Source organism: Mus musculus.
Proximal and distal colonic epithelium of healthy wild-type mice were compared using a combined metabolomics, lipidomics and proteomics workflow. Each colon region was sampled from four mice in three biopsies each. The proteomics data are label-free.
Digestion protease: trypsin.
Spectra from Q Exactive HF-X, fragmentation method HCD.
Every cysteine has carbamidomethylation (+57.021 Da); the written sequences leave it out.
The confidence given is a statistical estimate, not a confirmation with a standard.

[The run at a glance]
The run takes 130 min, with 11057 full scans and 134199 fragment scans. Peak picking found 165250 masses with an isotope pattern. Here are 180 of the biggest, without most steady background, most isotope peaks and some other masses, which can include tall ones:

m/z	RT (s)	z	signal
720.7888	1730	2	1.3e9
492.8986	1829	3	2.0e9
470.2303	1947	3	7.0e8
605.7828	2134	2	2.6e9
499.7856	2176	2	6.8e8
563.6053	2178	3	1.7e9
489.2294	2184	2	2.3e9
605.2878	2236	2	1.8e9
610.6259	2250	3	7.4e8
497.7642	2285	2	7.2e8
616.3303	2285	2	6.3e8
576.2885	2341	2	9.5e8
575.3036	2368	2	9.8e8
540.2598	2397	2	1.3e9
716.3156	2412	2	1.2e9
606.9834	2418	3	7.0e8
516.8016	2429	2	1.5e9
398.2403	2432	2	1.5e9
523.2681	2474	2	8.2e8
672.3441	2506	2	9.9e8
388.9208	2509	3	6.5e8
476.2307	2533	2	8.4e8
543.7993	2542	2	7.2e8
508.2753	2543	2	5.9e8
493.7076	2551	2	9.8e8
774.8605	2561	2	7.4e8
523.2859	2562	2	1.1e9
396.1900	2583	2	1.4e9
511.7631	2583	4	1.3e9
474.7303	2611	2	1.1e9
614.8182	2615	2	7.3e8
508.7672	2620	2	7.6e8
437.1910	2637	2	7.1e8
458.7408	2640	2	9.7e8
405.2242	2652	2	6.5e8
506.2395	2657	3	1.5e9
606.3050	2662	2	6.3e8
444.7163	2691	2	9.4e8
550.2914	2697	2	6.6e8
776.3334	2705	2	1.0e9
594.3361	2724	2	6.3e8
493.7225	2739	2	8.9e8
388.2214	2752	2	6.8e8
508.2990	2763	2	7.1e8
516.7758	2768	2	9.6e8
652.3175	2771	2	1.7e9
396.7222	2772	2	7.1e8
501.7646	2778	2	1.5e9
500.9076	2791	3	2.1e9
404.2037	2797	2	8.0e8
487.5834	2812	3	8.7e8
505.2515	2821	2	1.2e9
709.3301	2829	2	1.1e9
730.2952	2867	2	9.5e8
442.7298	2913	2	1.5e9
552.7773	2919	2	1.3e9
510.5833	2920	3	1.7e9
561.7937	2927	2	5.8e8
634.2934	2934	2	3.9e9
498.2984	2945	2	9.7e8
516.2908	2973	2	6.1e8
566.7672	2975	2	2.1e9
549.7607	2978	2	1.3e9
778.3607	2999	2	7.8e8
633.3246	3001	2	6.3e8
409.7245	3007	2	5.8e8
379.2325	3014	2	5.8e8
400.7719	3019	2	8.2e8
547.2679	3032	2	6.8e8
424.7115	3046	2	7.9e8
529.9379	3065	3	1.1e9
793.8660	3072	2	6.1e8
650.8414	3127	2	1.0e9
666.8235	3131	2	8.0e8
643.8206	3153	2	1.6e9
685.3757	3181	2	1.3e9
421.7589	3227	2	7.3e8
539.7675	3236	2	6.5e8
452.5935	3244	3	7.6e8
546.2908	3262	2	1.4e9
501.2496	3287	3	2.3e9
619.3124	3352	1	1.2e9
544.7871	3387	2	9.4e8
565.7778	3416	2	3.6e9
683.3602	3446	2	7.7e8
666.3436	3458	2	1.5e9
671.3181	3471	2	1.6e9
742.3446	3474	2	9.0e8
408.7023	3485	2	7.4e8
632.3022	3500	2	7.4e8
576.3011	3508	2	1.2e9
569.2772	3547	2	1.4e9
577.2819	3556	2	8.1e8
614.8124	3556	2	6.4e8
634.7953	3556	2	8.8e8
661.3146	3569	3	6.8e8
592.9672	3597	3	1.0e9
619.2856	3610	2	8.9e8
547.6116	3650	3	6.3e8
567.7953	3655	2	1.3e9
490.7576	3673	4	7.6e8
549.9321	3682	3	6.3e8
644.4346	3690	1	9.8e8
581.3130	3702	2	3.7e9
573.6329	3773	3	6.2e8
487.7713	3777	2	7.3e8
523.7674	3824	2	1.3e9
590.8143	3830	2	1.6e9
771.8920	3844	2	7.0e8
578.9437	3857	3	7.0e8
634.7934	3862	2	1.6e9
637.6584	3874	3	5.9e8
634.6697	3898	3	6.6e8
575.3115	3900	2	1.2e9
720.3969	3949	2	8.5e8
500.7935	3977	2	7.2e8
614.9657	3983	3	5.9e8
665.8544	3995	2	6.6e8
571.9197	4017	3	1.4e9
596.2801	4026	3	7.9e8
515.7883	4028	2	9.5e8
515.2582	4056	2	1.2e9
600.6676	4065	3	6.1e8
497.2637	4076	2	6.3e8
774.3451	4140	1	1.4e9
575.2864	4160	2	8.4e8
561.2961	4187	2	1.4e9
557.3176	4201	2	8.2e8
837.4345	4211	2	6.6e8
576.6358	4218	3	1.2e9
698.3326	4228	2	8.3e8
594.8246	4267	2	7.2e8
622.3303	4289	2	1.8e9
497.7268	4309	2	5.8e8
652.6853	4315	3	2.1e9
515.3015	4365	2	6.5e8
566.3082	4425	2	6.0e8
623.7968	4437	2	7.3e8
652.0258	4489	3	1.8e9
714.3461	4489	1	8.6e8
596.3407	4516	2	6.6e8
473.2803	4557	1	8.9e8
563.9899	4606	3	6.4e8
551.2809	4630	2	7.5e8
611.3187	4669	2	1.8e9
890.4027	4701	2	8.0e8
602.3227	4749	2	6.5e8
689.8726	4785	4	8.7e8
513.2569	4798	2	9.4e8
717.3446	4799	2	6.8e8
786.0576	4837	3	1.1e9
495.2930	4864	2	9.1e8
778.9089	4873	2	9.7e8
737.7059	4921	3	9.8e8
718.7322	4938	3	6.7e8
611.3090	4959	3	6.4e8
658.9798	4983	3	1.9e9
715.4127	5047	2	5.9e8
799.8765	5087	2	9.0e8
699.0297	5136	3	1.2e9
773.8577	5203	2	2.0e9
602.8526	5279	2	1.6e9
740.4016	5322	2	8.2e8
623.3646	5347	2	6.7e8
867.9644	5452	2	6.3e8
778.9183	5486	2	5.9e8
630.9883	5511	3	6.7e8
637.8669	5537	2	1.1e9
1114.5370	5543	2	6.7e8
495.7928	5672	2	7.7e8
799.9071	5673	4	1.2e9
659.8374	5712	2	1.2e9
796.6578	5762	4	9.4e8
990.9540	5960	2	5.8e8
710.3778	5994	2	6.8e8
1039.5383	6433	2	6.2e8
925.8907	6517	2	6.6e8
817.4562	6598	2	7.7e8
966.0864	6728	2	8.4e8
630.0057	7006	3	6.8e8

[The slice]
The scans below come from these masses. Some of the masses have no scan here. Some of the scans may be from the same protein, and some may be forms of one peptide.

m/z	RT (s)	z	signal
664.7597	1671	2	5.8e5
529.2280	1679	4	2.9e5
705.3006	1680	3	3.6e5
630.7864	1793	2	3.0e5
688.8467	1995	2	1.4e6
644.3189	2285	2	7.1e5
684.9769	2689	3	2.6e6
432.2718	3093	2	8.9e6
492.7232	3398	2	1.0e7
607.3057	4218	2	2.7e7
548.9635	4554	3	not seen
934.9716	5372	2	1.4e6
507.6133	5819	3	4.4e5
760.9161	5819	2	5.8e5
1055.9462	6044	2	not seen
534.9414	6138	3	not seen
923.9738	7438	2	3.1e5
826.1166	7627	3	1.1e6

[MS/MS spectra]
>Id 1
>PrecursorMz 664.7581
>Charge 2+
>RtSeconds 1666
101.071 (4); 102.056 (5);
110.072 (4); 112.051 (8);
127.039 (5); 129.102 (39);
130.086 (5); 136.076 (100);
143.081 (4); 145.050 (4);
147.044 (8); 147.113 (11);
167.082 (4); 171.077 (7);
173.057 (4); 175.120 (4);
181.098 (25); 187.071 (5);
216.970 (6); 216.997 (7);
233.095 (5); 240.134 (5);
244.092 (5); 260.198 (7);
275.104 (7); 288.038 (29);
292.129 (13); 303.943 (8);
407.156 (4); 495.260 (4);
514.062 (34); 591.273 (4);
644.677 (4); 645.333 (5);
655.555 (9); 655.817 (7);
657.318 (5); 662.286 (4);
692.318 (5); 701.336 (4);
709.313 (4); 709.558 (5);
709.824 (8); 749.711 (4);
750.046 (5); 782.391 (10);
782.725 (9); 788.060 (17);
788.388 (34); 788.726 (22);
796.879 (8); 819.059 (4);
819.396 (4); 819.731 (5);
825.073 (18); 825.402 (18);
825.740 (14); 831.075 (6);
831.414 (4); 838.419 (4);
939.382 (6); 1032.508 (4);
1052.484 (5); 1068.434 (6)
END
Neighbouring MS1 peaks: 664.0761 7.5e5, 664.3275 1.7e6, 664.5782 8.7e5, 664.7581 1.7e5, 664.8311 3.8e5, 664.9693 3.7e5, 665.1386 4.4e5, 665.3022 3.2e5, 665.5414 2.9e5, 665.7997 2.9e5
Ion assignments: y1 +R = 175.12 | y5 = 591.27 | y6 +T = 692.32 | y8 +SC = 939.38 | y9 +E = 1068.43 | a1 = 102.06 | a2 = 233.10
Peptide: EMESCTSEAER
Conf.: probable
Alternatives: none close

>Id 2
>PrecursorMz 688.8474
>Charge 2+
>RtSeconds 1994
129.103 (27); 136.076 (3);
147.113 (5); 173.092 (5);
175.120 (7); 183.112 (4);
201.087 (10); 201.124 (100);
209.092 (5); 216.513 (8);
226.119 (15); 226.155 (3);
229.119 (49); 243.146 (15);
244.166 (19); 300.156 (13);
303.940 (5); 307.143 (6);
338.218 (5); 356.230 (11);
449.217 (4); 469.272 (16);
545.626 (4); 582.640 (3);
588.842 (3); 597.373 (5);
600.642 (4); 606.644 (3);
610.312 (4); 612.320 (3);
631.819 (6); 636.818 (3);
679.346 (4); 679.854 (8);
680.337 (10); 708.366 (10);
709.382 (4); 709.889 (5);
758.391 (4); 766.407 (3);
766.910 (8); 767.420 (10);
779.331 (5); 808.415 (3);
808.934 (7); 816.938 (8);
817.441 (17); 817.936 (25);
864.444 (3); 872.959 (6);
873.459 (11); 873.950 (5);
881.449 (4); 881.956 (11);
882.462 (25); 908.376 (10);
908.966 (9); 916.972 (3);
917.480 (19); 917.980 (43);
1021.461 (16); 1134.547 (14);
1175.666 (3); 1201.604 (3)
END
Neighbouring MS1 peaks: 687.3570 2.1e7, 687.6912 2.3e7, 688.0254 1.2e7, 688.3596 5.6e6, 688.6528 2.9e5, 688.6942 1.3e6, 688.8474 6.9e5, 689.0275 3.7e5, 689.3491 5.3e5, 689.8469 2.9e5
Ion assignments: y1 +K = 147.11 | y2 +C = 307.14 | y4 +AA = 449.22 | y7 +NTD = 779.33 | y8 +E = 908.38 | y9 +I = 1021.46 | y10 +L = 1134.55 | y11^2 +K = 631.82 | b2 +NK = 243.15 | b3 +L = 356.23 | y1-H2O = 129.10 | b2-NH3 = 226.12 | b3-H2O = 338.22 | precursor-NH3^2 = 680.34
Peptide: NKLIENTDAACK
Conf.: confident
Alternatives: none close

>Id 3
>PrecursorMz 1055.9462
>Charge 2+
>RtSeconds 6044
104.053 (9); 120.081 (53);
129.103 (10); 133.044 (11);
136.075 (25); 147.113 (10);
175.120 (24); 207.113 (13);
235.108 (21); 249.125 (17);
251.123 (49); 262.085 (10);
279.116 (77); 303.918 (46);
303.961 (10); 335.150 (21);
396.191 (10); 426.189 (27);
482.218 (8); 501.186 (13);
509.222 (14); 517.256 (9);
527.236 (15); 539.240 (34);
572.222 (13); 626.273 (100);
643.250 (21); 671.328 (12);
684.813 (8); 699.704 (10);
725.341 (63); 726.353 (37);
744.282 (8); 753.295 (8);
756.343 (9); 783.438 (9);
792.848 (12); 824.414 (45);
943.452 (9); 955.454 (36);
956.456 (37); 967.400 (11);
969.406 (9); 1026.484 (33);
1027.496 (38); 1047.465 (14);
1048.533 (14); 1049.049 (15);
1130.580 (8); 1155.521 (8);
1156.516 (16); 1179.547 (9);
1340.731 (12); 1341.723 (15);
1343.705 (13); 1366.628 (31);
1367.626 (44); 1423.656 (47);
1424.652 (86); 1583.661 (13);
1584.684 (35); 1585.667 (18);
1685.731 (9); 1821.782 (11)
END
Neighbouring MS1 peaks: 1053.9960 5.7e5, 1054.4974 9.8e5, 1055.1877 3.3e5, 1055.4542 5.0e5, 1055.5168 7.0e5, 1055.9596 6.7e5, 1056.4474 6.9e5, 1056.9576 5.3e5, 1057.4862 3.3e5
Ion assignments: y1 +R = 175.12 | y2 +C = 335.15 | y3 +F = 482.22 | y4 +G = 539.24 | y5 +S = 626.27 | y6 +V = 725.34 | y7 +V = 824.41 | y8 +M = 955.45 | y9 +A = 1026.48 | y10 +E = 1155.52 | y12 +PN(+0.98) = 1367.63 | y13 +G = 1424.65 | y14 +C = 1584.68 | y14^2 = 792.85 | y15 +T = 1685.73 | b2 +MF = 279.12 | b3 +F = 426.19 | b4 +T = 527.24 | b6 +CG = 744.28 | b4-H2O = 509.22 | a2 = 251.12 | int(FT) = 249.13 | int(TC) = 262.09 | int(FFT) = 396.19 | imm. M = 104.05 | imm. F = 120.08 | imm. C(cam) = 133.04 | y8 13C = 956.46 | y9 13C = 1027.50
Peptide: MFFTCGPN(+0.98)EAMVVSGFCR
Conf.: likely
Alternatives: none close

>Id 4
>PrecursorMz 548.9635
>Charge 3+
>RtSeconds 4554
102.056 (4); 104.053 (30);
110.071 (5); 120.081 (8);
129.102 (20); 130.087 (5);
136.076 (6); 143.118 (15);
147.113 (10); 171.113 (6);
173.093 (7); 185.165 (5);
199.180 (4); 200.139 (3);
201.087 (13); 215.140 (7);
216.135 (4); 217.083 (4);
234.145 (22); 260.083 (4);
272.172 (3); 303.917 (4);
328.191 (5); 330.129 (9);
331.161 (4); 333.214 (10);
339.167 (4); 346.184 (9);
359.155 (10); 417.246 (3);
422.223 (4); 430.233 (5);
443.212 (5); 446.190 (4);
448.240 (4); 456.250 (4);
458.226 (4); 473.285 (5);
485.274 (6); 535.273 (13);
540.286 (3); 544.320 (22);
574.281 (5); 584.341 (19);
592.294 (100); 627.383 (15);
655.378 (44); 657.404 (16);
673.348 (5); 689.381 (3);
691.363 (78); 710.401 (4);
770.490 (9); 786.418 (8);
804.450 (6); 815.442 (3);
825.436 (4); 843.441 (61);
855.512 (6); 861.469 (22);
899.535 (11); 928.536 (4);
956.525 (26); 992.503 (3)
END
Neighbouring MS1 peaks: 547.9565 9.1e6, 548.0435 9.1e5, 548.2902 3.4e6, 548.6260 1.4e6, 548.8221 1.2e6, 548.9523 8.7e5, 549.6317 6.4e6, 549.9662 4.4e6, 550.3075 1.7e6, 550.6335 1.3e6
Ion assignments: no ion series assigned
Peptide: no peptide assigned

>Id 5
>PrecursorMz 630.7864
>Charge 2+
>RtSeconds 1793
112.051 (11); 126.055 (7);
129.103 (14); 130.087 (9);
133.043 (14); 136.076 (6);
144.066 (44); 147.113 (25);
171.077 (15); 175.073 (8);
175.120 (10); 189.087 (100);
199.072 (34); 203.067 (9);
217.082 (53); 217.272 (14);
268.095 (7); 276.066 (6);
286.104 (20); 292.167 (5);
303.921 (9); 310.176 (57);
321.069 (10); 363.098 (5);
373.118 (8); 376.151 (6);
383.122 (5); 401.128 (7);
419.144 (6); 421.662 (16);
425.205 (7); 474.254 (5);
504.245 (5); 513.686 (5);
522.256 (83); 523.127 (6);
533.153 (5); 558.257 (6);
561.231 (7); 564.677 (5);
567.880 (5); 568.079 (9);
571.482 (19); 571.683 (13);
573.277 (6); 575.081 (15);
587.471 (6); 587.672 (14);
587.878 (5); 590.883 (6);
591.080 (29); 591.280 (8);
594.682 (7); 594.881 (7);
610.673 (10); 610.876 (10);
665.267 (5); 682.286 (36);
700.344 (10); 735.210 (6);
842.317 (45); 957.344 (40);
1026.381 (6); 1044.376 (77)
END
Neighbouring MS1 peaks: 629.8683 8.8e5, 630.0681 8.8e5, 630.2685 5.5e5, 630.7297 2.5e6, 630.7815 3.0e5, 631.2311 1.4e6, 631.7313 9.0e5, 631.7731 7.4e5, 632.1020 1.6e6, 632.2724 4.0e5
Ion assignments: y1 +R = 175.12 | y4 +PAM = 474.25 | y6 +PE = 700.34 | y10^2 = 573.28 | b2 +DS = 203.07 | b5 +SRD = 561.23 | a2 = 175.07
Peptide: DSSRDPEPAMR
Conf.: probable
Alternatives: none close
Probable second peptide in the scan: DTSDCCPDYK, 2+, precursor 630.73. Ions: y1 = 147.11 | b2 = 217.08 | y2 = 310.18 | b4 = 419.14 | y3 = 425.21 | y4 = 522.26 | y6 = 842.32 | y7 = 957.34 | y8 = 1044.38

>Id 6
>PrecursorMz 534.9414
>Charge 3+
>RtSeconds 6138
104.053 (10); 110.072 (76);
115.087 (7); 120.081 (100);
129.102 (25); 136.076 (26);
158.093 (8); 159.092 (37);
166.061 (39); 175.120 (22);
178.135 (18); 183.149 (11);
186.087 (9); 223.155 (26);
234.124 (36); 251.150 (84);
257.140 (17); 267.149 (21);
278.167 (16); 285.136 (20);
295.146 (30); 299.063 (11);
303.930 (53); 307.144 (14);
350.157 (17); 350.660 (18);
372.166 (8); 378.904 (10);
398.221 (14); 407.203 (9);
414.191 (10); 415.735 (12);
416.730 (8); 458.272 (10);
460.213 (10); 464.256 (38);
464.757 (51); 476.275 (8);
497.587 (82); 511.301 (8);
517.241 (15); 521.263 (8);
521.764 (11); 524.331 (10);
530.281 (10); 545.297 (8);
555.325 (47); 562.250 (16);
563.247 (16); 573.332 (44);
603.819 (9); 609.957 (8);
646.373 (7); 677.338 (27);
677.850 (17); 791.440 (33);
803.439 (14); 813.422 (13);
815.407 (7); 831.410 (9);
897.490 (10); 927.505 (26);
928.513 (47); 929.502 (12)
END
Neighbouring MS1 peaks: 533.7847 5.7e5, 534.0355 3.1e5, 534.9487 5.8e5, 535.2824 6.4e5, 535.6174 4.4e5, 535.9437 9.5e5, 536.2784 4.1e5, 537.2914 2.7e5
Ion assignments: no ion series assigned
Peptide: unassigned

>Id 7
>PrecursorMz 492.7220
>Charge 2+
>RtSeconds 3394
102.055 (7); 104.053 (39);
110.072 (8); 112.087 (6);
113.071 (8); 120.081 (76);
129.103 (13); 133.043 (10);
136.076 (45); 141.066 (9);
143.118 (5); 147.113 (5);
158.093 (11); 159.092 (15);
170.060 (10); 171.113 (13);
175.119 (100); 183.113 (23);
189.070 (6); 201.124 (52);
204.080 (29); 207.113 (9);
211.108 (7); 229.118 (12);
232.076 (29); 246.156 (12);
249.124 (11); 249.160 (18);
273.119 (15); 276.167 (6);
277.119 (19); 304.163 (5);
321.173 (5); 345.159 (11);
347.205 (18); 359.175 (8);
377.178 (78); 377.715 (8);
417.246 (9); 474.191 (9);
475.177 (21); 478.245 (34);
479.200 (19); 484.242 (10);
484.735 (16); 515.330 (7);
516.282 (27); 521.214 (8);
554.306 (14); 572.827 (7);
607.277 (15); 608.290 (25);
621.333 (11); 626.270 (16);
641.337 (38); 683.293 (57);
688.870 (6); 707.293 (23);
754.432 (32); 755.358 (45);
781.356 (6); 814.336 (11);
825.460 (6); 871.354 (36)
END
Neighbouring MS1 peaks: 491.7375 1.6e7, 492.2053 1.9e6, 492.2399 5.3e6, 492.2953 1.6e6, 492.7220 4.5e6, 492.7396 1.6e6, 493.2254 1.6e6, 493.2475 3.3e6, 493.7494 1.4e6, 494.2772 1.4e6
Ion assignments: y1 +R = 175.12 | y4 +GSC = 479.20 | y5 +F = 626.27 | y6 +G = 683.29 | y7 +M = 814.34 | y8 +G = 871.35 | b2 +LG = 171.11 | b4 +MG = 359.18 | y1-NH3 = 158.09 | a2 = 143.12 | imm. M = 104.05 | imm. R-NH3 = 112.09 | imm. F = 120.08 | imm. C(cam) = 133.04
Peptide: LGMGFGSCR
Conf.: confident
Alternatives: none close

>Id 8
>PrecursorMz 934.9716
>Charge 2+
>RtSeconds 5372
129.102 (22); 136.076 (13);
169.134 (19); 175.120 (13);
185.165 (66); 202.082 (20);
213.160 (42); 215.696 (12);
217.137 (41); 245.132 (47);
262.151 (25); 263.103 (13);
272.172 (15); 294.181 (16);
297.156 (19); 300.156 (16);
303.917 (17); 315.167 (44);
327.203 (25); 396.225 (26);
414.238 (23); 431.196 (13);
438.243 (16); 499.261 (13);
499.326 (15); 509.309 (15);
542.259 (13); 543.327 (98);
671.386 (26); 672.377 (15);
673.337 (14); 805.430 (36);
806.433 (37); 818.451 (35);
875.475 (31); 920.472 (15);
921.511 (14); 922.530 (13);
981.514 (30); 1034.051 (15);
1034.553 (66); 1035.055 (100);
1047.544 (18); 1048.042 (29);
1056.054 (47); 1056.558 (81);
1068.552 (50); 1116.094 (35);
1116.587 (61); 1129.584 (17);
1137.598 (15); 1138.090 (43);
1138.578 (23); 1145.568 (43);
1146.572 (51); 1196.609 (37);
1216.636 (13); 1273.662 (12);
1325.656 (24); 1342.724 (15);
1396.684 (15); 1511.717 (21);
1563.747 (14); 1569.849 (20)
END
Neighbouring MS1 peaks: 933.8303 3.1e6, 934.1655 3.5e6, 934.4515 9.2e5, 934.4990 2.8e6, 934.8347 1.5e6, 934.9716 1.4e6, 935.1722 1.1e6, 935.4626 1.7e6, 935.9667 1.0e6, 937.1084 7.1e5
Ion assignments: y1 +R = 175.12 | y2 +S = 262.15 | y5 +PAI = 543.33 | y6 +Q = 671.39 | y7 +F = 818.45 | y8 +Y = 981.51 | y9 +S = 1068.55 | y10 +Q = 1196.61 | y11 +E = 1325.66 | y12 +A = 1396.68 | y13 +D = 1511.72 | b2 +LM = 245.13 | a2 = 217.14 | int(QPA) = 297.16 | int(IDA) = 300.16 | int(MIDA) = 431.20 | imm. Y = 136.08
Peptide: LMIDAEQSYFQPAISR
Conf.: probable
Alternatives: none close

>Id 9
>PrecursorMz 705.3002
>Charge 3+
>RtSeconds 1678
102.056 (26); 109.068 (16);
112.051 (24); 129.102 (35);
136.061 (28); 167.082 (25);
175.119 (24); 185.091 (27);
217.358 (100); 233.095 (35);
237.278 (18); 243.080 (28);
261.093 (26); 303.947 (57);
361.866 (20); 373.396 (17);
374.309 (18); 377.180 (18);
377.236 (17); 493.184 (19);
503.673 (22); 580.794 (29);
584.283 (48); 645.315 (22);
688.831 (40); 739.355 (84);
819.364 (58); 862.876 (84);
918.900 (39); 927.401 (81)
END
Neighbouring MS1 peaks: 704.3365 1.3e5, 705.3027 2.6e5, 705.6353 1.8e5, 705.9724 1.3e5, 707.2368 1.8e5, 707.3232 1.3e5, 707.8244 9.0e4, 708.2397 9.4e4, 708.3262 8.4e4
Ion assignments: y1 +R = 175.12 | y11^2 = 580.79 | y12^2 +E = 645.32 | y13^2 +S = 688.83 | y14^2 +T = 739.36 | y15^2 +C = 819.36 | y16^2 +S = 862.88 | y17^2 +E = 927.40 | b2 +EM = 261.09 | y17-NH3^2 = 918.90 | b2-H2O = 243.08 | a1 = 102.06 | a2 = 233.10
Peptide: EMESCTSEAERDGSGANKR
Conf.: probable
Alternatives: none close

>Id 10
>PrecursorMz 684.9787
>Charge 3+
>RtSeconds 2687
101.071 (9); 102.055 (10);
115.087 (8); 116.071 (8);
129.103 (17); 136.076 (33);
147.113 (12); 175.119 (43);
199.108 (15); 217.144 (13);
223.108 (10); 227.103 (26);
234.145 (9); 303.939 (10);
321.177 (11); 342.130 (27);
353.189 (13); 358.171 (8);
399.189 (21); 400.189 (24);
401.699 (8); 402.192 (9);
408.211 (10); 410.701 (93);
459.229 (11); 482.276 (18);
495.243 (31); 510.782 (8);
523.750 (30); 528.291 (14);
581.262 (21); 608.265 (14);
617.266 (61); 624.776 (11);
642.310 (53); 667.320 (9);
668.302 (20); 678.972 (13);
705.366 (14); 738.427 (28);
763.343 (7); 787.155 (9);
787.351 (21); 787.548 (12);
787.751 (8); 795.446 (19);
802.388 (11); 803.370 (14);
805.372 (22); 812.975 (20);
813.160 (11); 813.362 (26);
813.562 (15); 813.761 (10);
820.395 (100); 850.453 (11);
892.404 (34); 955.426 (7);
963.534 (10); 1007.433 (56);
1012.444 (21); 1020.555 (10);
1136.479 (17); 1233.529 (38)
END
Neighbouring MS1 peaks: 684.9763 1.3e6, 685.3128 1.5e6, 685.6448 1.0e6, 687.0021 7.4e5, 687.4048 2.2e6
Ion assignments: y1 +K = 147.11 | y2 +S = 234.15 | y3 +S = 321.18 | y4 +S = 408.21 | y5 +S = 495.24 | y6 +F = 642.31 | y7 +Y = 805.37 | y8 +S = 892.40 | y9 +D = 1007.43 | y10 +E = 1136.48 | y11 +P = 1233.53 | y11^2 = 617.27 | b5 = 705.37 | b5^2 = 353.19 | b6 +D = 820.40 | b6^2 = 410.70 | b7^2 +P = 459.23 | b8^2 +E = 523.75 | b9^2 +D = 581.26 | b10^2 +S = 624.78 | y1-H2O = 129.10 | y11-H2O^2 = 608.27 | b6-H2O = 802.39 | b6-NH3 = 803.37 | b6-H2O^2 = 401.70 | b6-NH3^2 = 402.19 | precursor-H2O^3 = 678.97 | int(PE-CO) = 199.11 | int(PE) = 227.10 | int(EDP) = 342.13 | imm. Q = 101.07 | imm. E = 102.06 | imm. Y = 136.08
Peptide: RKYQEDPEDSYFSSSSK
Conf.: confident
Alternatives: none close

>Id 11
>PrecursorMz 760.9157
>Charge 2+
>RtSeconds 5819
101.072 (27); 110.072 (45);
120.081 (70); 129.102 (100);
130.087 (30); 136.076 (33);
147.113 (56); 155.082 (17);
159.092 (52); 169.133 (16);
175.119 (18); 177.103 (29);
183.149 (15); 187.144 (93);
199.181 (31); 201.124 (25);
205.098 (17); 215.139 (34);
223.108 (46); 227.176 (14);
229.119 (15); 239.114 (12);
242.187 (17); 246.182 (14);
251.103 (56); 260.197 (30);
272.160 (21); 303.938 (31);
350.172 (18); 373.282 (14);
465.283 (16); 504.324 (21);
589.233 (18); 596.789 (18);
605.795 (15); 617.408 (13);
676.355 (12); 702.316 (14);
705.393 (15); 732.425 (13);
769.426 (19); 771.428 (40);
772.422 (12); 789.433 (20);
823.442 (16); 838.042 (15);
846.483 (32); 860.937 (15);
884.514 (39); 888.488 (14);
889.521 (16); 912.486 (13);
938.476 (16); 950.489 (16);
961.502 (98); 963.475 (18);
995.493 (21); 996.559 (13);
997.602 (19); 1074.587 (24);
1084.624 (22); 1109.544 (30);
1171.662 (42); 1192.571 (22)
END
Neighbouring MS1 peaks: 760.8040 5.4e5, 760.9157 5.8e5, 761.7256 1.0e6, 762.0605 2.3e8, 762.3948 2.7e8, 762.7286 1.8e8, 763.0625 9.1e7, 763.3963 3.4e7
Ion assignments: y1 +R = 175.12 | y6 = 771.43 | y7 +L = 884.51 | y8 +L = 997.60 | y9 +S = 1084.62 | y10 +S = 1171.66 | b2 +SY = 251.10 | b3 +V = 350.17 | a2 = 223.11 | imm. Q = 101.07 | imm. H = 110.07 | imm. F = 120.08 | imm. Y = 136.08
Peptide: SYVSSLLAQHLFR
Conf.: confident
Alternatives: none close

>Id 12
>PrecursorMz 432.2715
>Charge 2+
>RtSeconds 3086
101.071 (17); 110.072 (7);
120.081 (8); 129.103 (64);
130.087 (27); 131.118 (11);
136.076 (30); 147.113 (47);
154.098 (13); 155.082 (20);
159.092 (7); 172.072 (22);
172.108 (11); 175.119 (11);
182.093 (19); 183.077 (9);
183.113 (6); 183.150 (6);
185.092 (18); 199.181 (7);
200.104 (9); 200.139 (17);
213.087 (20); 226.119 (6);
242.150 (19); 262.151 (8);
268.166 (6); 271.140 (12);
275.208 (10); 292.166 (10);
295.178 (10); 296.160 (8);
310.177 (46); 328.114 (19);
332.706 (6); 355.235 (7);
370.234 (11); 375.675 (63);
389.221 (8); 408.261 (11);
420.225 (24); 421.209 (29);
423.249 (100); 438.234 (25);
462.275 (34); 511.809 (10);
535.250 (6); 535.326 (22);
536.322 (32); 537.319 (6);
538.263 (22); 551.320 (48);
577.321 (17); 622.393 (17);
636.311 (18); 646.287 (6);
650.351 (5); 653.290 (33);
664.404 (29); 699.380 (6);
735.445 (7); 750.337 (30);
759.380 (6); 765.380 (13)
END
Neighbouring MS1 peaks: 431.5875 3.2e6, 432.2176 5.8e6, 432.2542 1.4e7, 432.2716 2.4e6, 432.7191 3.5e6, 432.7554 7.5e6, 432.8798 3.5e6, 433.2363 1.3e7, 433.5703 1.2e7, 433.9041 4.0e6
Ion assignments: y1 +K = 147.11 | y2 +Y = 310.18 | y3 +Q = 438.23 | y4 +I = 551.32 | y5 +L = 664.40 | y5^2 = 332.71 | y6 +A = 735.45 | b2 +KA = 200.14 | y1-H2O = 129.10 | y1-NH3 = 130.09 | y2-H2O = 292.17 | y3-H2O = 420.23 | y3-NH3 = 421.21 | b2-NH3 = 183.11 | int(LIQ) = 355.24 | imm. Q = 101.07 | imm. Y = 136.08
Peptide: KALIQYK
Conf.: possible
Alternatives: KALIYQK [unlikely]
Two adjacent residues could be the other way round.

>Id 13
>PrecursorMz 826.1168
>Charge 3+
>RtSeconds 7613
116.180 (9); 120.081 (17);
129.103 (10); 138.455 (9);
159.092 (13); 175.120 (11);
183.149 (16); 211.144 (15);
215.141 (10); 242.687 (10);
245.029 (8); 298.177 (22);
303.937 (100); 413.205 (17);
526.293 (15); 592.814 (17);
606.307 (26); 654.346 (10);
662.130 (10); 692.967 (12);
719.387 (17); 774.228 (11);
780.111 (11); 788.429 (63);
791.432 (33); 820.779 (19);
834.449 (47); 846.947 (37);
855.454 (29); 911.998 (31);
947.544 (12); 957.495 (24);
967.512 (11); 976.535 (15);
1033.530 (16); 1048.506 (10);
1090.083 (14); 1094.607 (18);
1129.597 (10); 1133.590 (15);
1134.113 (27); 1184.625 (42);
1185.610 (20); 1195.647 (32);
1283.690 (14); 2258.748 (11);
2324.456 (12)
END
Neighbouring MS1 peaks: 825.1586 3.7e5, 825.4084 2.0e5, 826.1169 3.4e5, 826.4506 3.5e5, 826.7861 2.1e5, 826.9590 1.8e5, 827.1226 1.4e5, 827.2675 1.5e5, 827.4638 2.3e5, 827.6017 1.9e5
Ion assignments: y1 +R = 175.12 | y5 = 606.31 | y6 +L = 719.39 | y8 +TH = 957.50 | y11 +GGL = 1184.63 | y11^2 = 592.81 | y12 +V = 1283.69 | y15^2 +GQL = 791.43 | y16^2 +Q = 855.45 | y17^2 +L = 912.00 | y19^2 +DQ = 1033.53 | y20^2 +L = 1090.08 | y21^2 +S = 1133.59 | b2 +LP = 211.14 | b3 +S = 298.18 | b5 +LD = 526.29 | b6 +Q = 654.35 | y16-NH3^2 = 846.95 | y18-NH3^2 = 967.51 | a2 = 183.15 | int(LT) = 215.14 | int(PSLD) = 413.21
Peptide: LPSLDQLQGQLVGGLTHLMAQTR
Conf.: confident
Alternatives: none close

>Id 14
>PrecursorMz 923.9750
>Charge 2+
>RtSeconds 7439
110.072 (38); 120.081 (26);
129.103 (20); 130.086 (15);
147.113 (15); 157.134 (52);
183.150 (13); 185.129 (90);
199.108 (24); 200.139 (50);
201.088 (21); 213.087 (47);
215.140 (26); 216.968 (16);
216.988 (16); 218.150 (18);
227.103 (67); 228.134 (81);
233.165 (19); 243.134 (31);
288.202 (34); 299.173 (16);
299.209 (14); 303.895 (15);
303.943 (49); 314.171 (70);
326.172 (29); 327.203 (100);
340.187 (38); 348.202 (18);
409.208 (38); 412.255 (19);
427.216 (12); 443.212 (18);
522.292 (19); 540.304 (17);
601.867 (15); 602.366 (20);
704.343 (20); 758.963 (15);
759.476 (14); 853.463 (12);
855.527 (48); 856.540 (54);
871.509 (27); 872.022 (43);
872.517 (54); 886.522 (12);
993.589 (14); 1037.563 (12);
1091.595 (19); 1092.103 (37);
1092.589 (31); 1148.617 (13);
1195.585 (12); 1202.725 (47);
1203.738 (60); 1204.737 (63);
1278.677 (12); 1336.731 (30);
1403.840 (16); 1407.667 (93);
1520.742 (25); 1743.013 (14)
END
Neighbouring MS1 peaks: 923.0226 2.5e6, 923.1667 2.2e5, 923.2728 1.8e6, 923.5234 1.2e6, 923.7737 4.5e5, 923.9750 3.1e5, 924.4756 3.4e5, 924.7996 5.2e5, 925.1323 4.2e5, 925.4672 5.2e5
Ion assignments: y2 +LR = 288.20 | y9 = 1195.59 | y11 +PD = 1407.67 | y11^2 = 704.34 | y12 +L = 1520.74 | b2 +NL = 228.13 | b3 +V = 327.20 | a2 = 200.14 | a3 = 299.21 | int(LPD) = 326.17 | imm. F = 120.08
Peptide: NLVLPDTFFSFYDLR
Conf.: probable
Alternatives: none close

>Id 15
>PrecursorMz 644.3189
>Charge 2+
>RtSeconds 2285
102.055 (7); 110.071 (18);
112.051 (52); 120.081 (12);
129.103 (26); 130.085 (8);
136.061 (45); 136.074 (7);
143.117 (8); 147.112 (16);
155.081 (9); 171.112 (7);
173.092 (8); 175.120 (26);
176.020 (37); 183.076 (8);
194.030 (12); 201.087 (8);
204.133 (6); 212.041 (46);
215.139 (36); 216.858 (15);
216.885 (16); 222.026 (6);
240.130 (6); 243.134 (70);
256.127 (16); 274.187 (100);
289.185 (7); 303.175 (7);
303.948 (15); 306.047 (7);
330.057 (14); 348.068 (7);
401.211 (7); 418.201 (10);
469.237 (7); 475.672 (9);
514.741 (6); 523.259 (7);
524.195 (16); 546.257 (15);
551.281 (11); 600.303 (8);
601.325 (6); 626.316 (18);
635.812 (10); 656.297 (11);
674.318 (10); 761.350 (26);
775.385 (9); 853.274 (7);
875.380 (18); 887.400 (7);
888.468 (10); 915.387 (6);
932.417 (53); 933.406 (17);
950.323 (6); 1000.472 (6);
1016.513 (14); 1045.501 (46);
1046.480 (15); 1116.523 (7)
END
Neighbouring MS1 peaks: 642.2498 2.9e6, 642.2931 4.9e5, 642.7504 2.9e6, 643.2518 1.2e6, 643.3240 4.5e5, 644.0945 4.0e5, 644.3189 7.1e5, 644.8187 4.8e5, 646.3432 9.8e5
Ion assignments: y1 +R = 175.12 | y3 +NE = 418.20 | y4 +Q = 546.26 | y5 +Q = 674.32 | y6 +S = 761.35 | y7 +N = 875.38 | y8 +G = 932.42 | y9 +L = 1045.50 | y9^2 = 523.26 | b2 +LE = 243.13 | y8-NH3 = 915.39 | y9-NH3^2 = 514.74 | a2 = 215.14 | precursor-NH3^2 = 635.81 | imm. E = 102.06
Peptide: LELGNSQQNER
Conf.: confident
Alternatives: none close

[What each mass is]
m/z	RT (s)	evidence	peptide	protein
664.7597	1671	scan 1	EMESCTSEAER	Prodh
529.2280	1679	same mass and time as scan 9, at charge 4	EMESCTSEAERDGSGANKR	Prodh
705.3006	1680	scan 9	EMESCTSEAERDGSGANKR	Prodh
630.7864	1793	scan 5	DSSRDPEPAMR	Arfgap3
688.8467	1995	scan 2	NKLIENTDAACK	Gstk1
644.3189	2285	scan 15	LELGNSQQNER	Akap9
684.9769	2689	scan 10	RKYQEDPEDSYFSSSSK	Arfgap3
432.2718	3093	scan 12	KALIQYK (uncertain)	-
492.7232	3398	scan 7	LGMGFGSCR	Arfgap3
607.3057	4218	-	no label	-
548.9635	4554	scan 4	no label	-
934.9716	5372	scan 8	LMIDAEQSYFQPAISR	Prodh
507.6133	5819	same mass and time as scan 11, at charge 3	SYVSSLLAQHLFR	Tor2a
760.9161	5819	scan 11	SYVSSLLAQHLFR	Tor2a
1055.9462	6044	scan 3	MFFTCGPN(+0.98)EAMVVSGFCR (uncertain)	Flot1, if the peptide is right
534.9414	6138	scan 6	no label	-
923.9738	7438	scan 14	NLVLPDTFFSFYDLR	Esrp2
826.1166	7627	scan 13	LPSLDQLQGQLVGGLTHLMAQTR	Mrpl10

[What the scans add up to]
- Scans 1, 8 and 9: 3 peptides of Proline dehydrogenase 1, mitochondrial (Prodh, Q9WU79). These scans cover residues 158-176 and 376-391 of its 599 residues.
- Scans 5, 7 and 10: 3 peptides of ADP-ribosylation factor GTPase-activating protein 3 (Arfgap3, Q9D8S3). These scans cover residues 305-313, 339-355 and 389-399 of its 523 residues.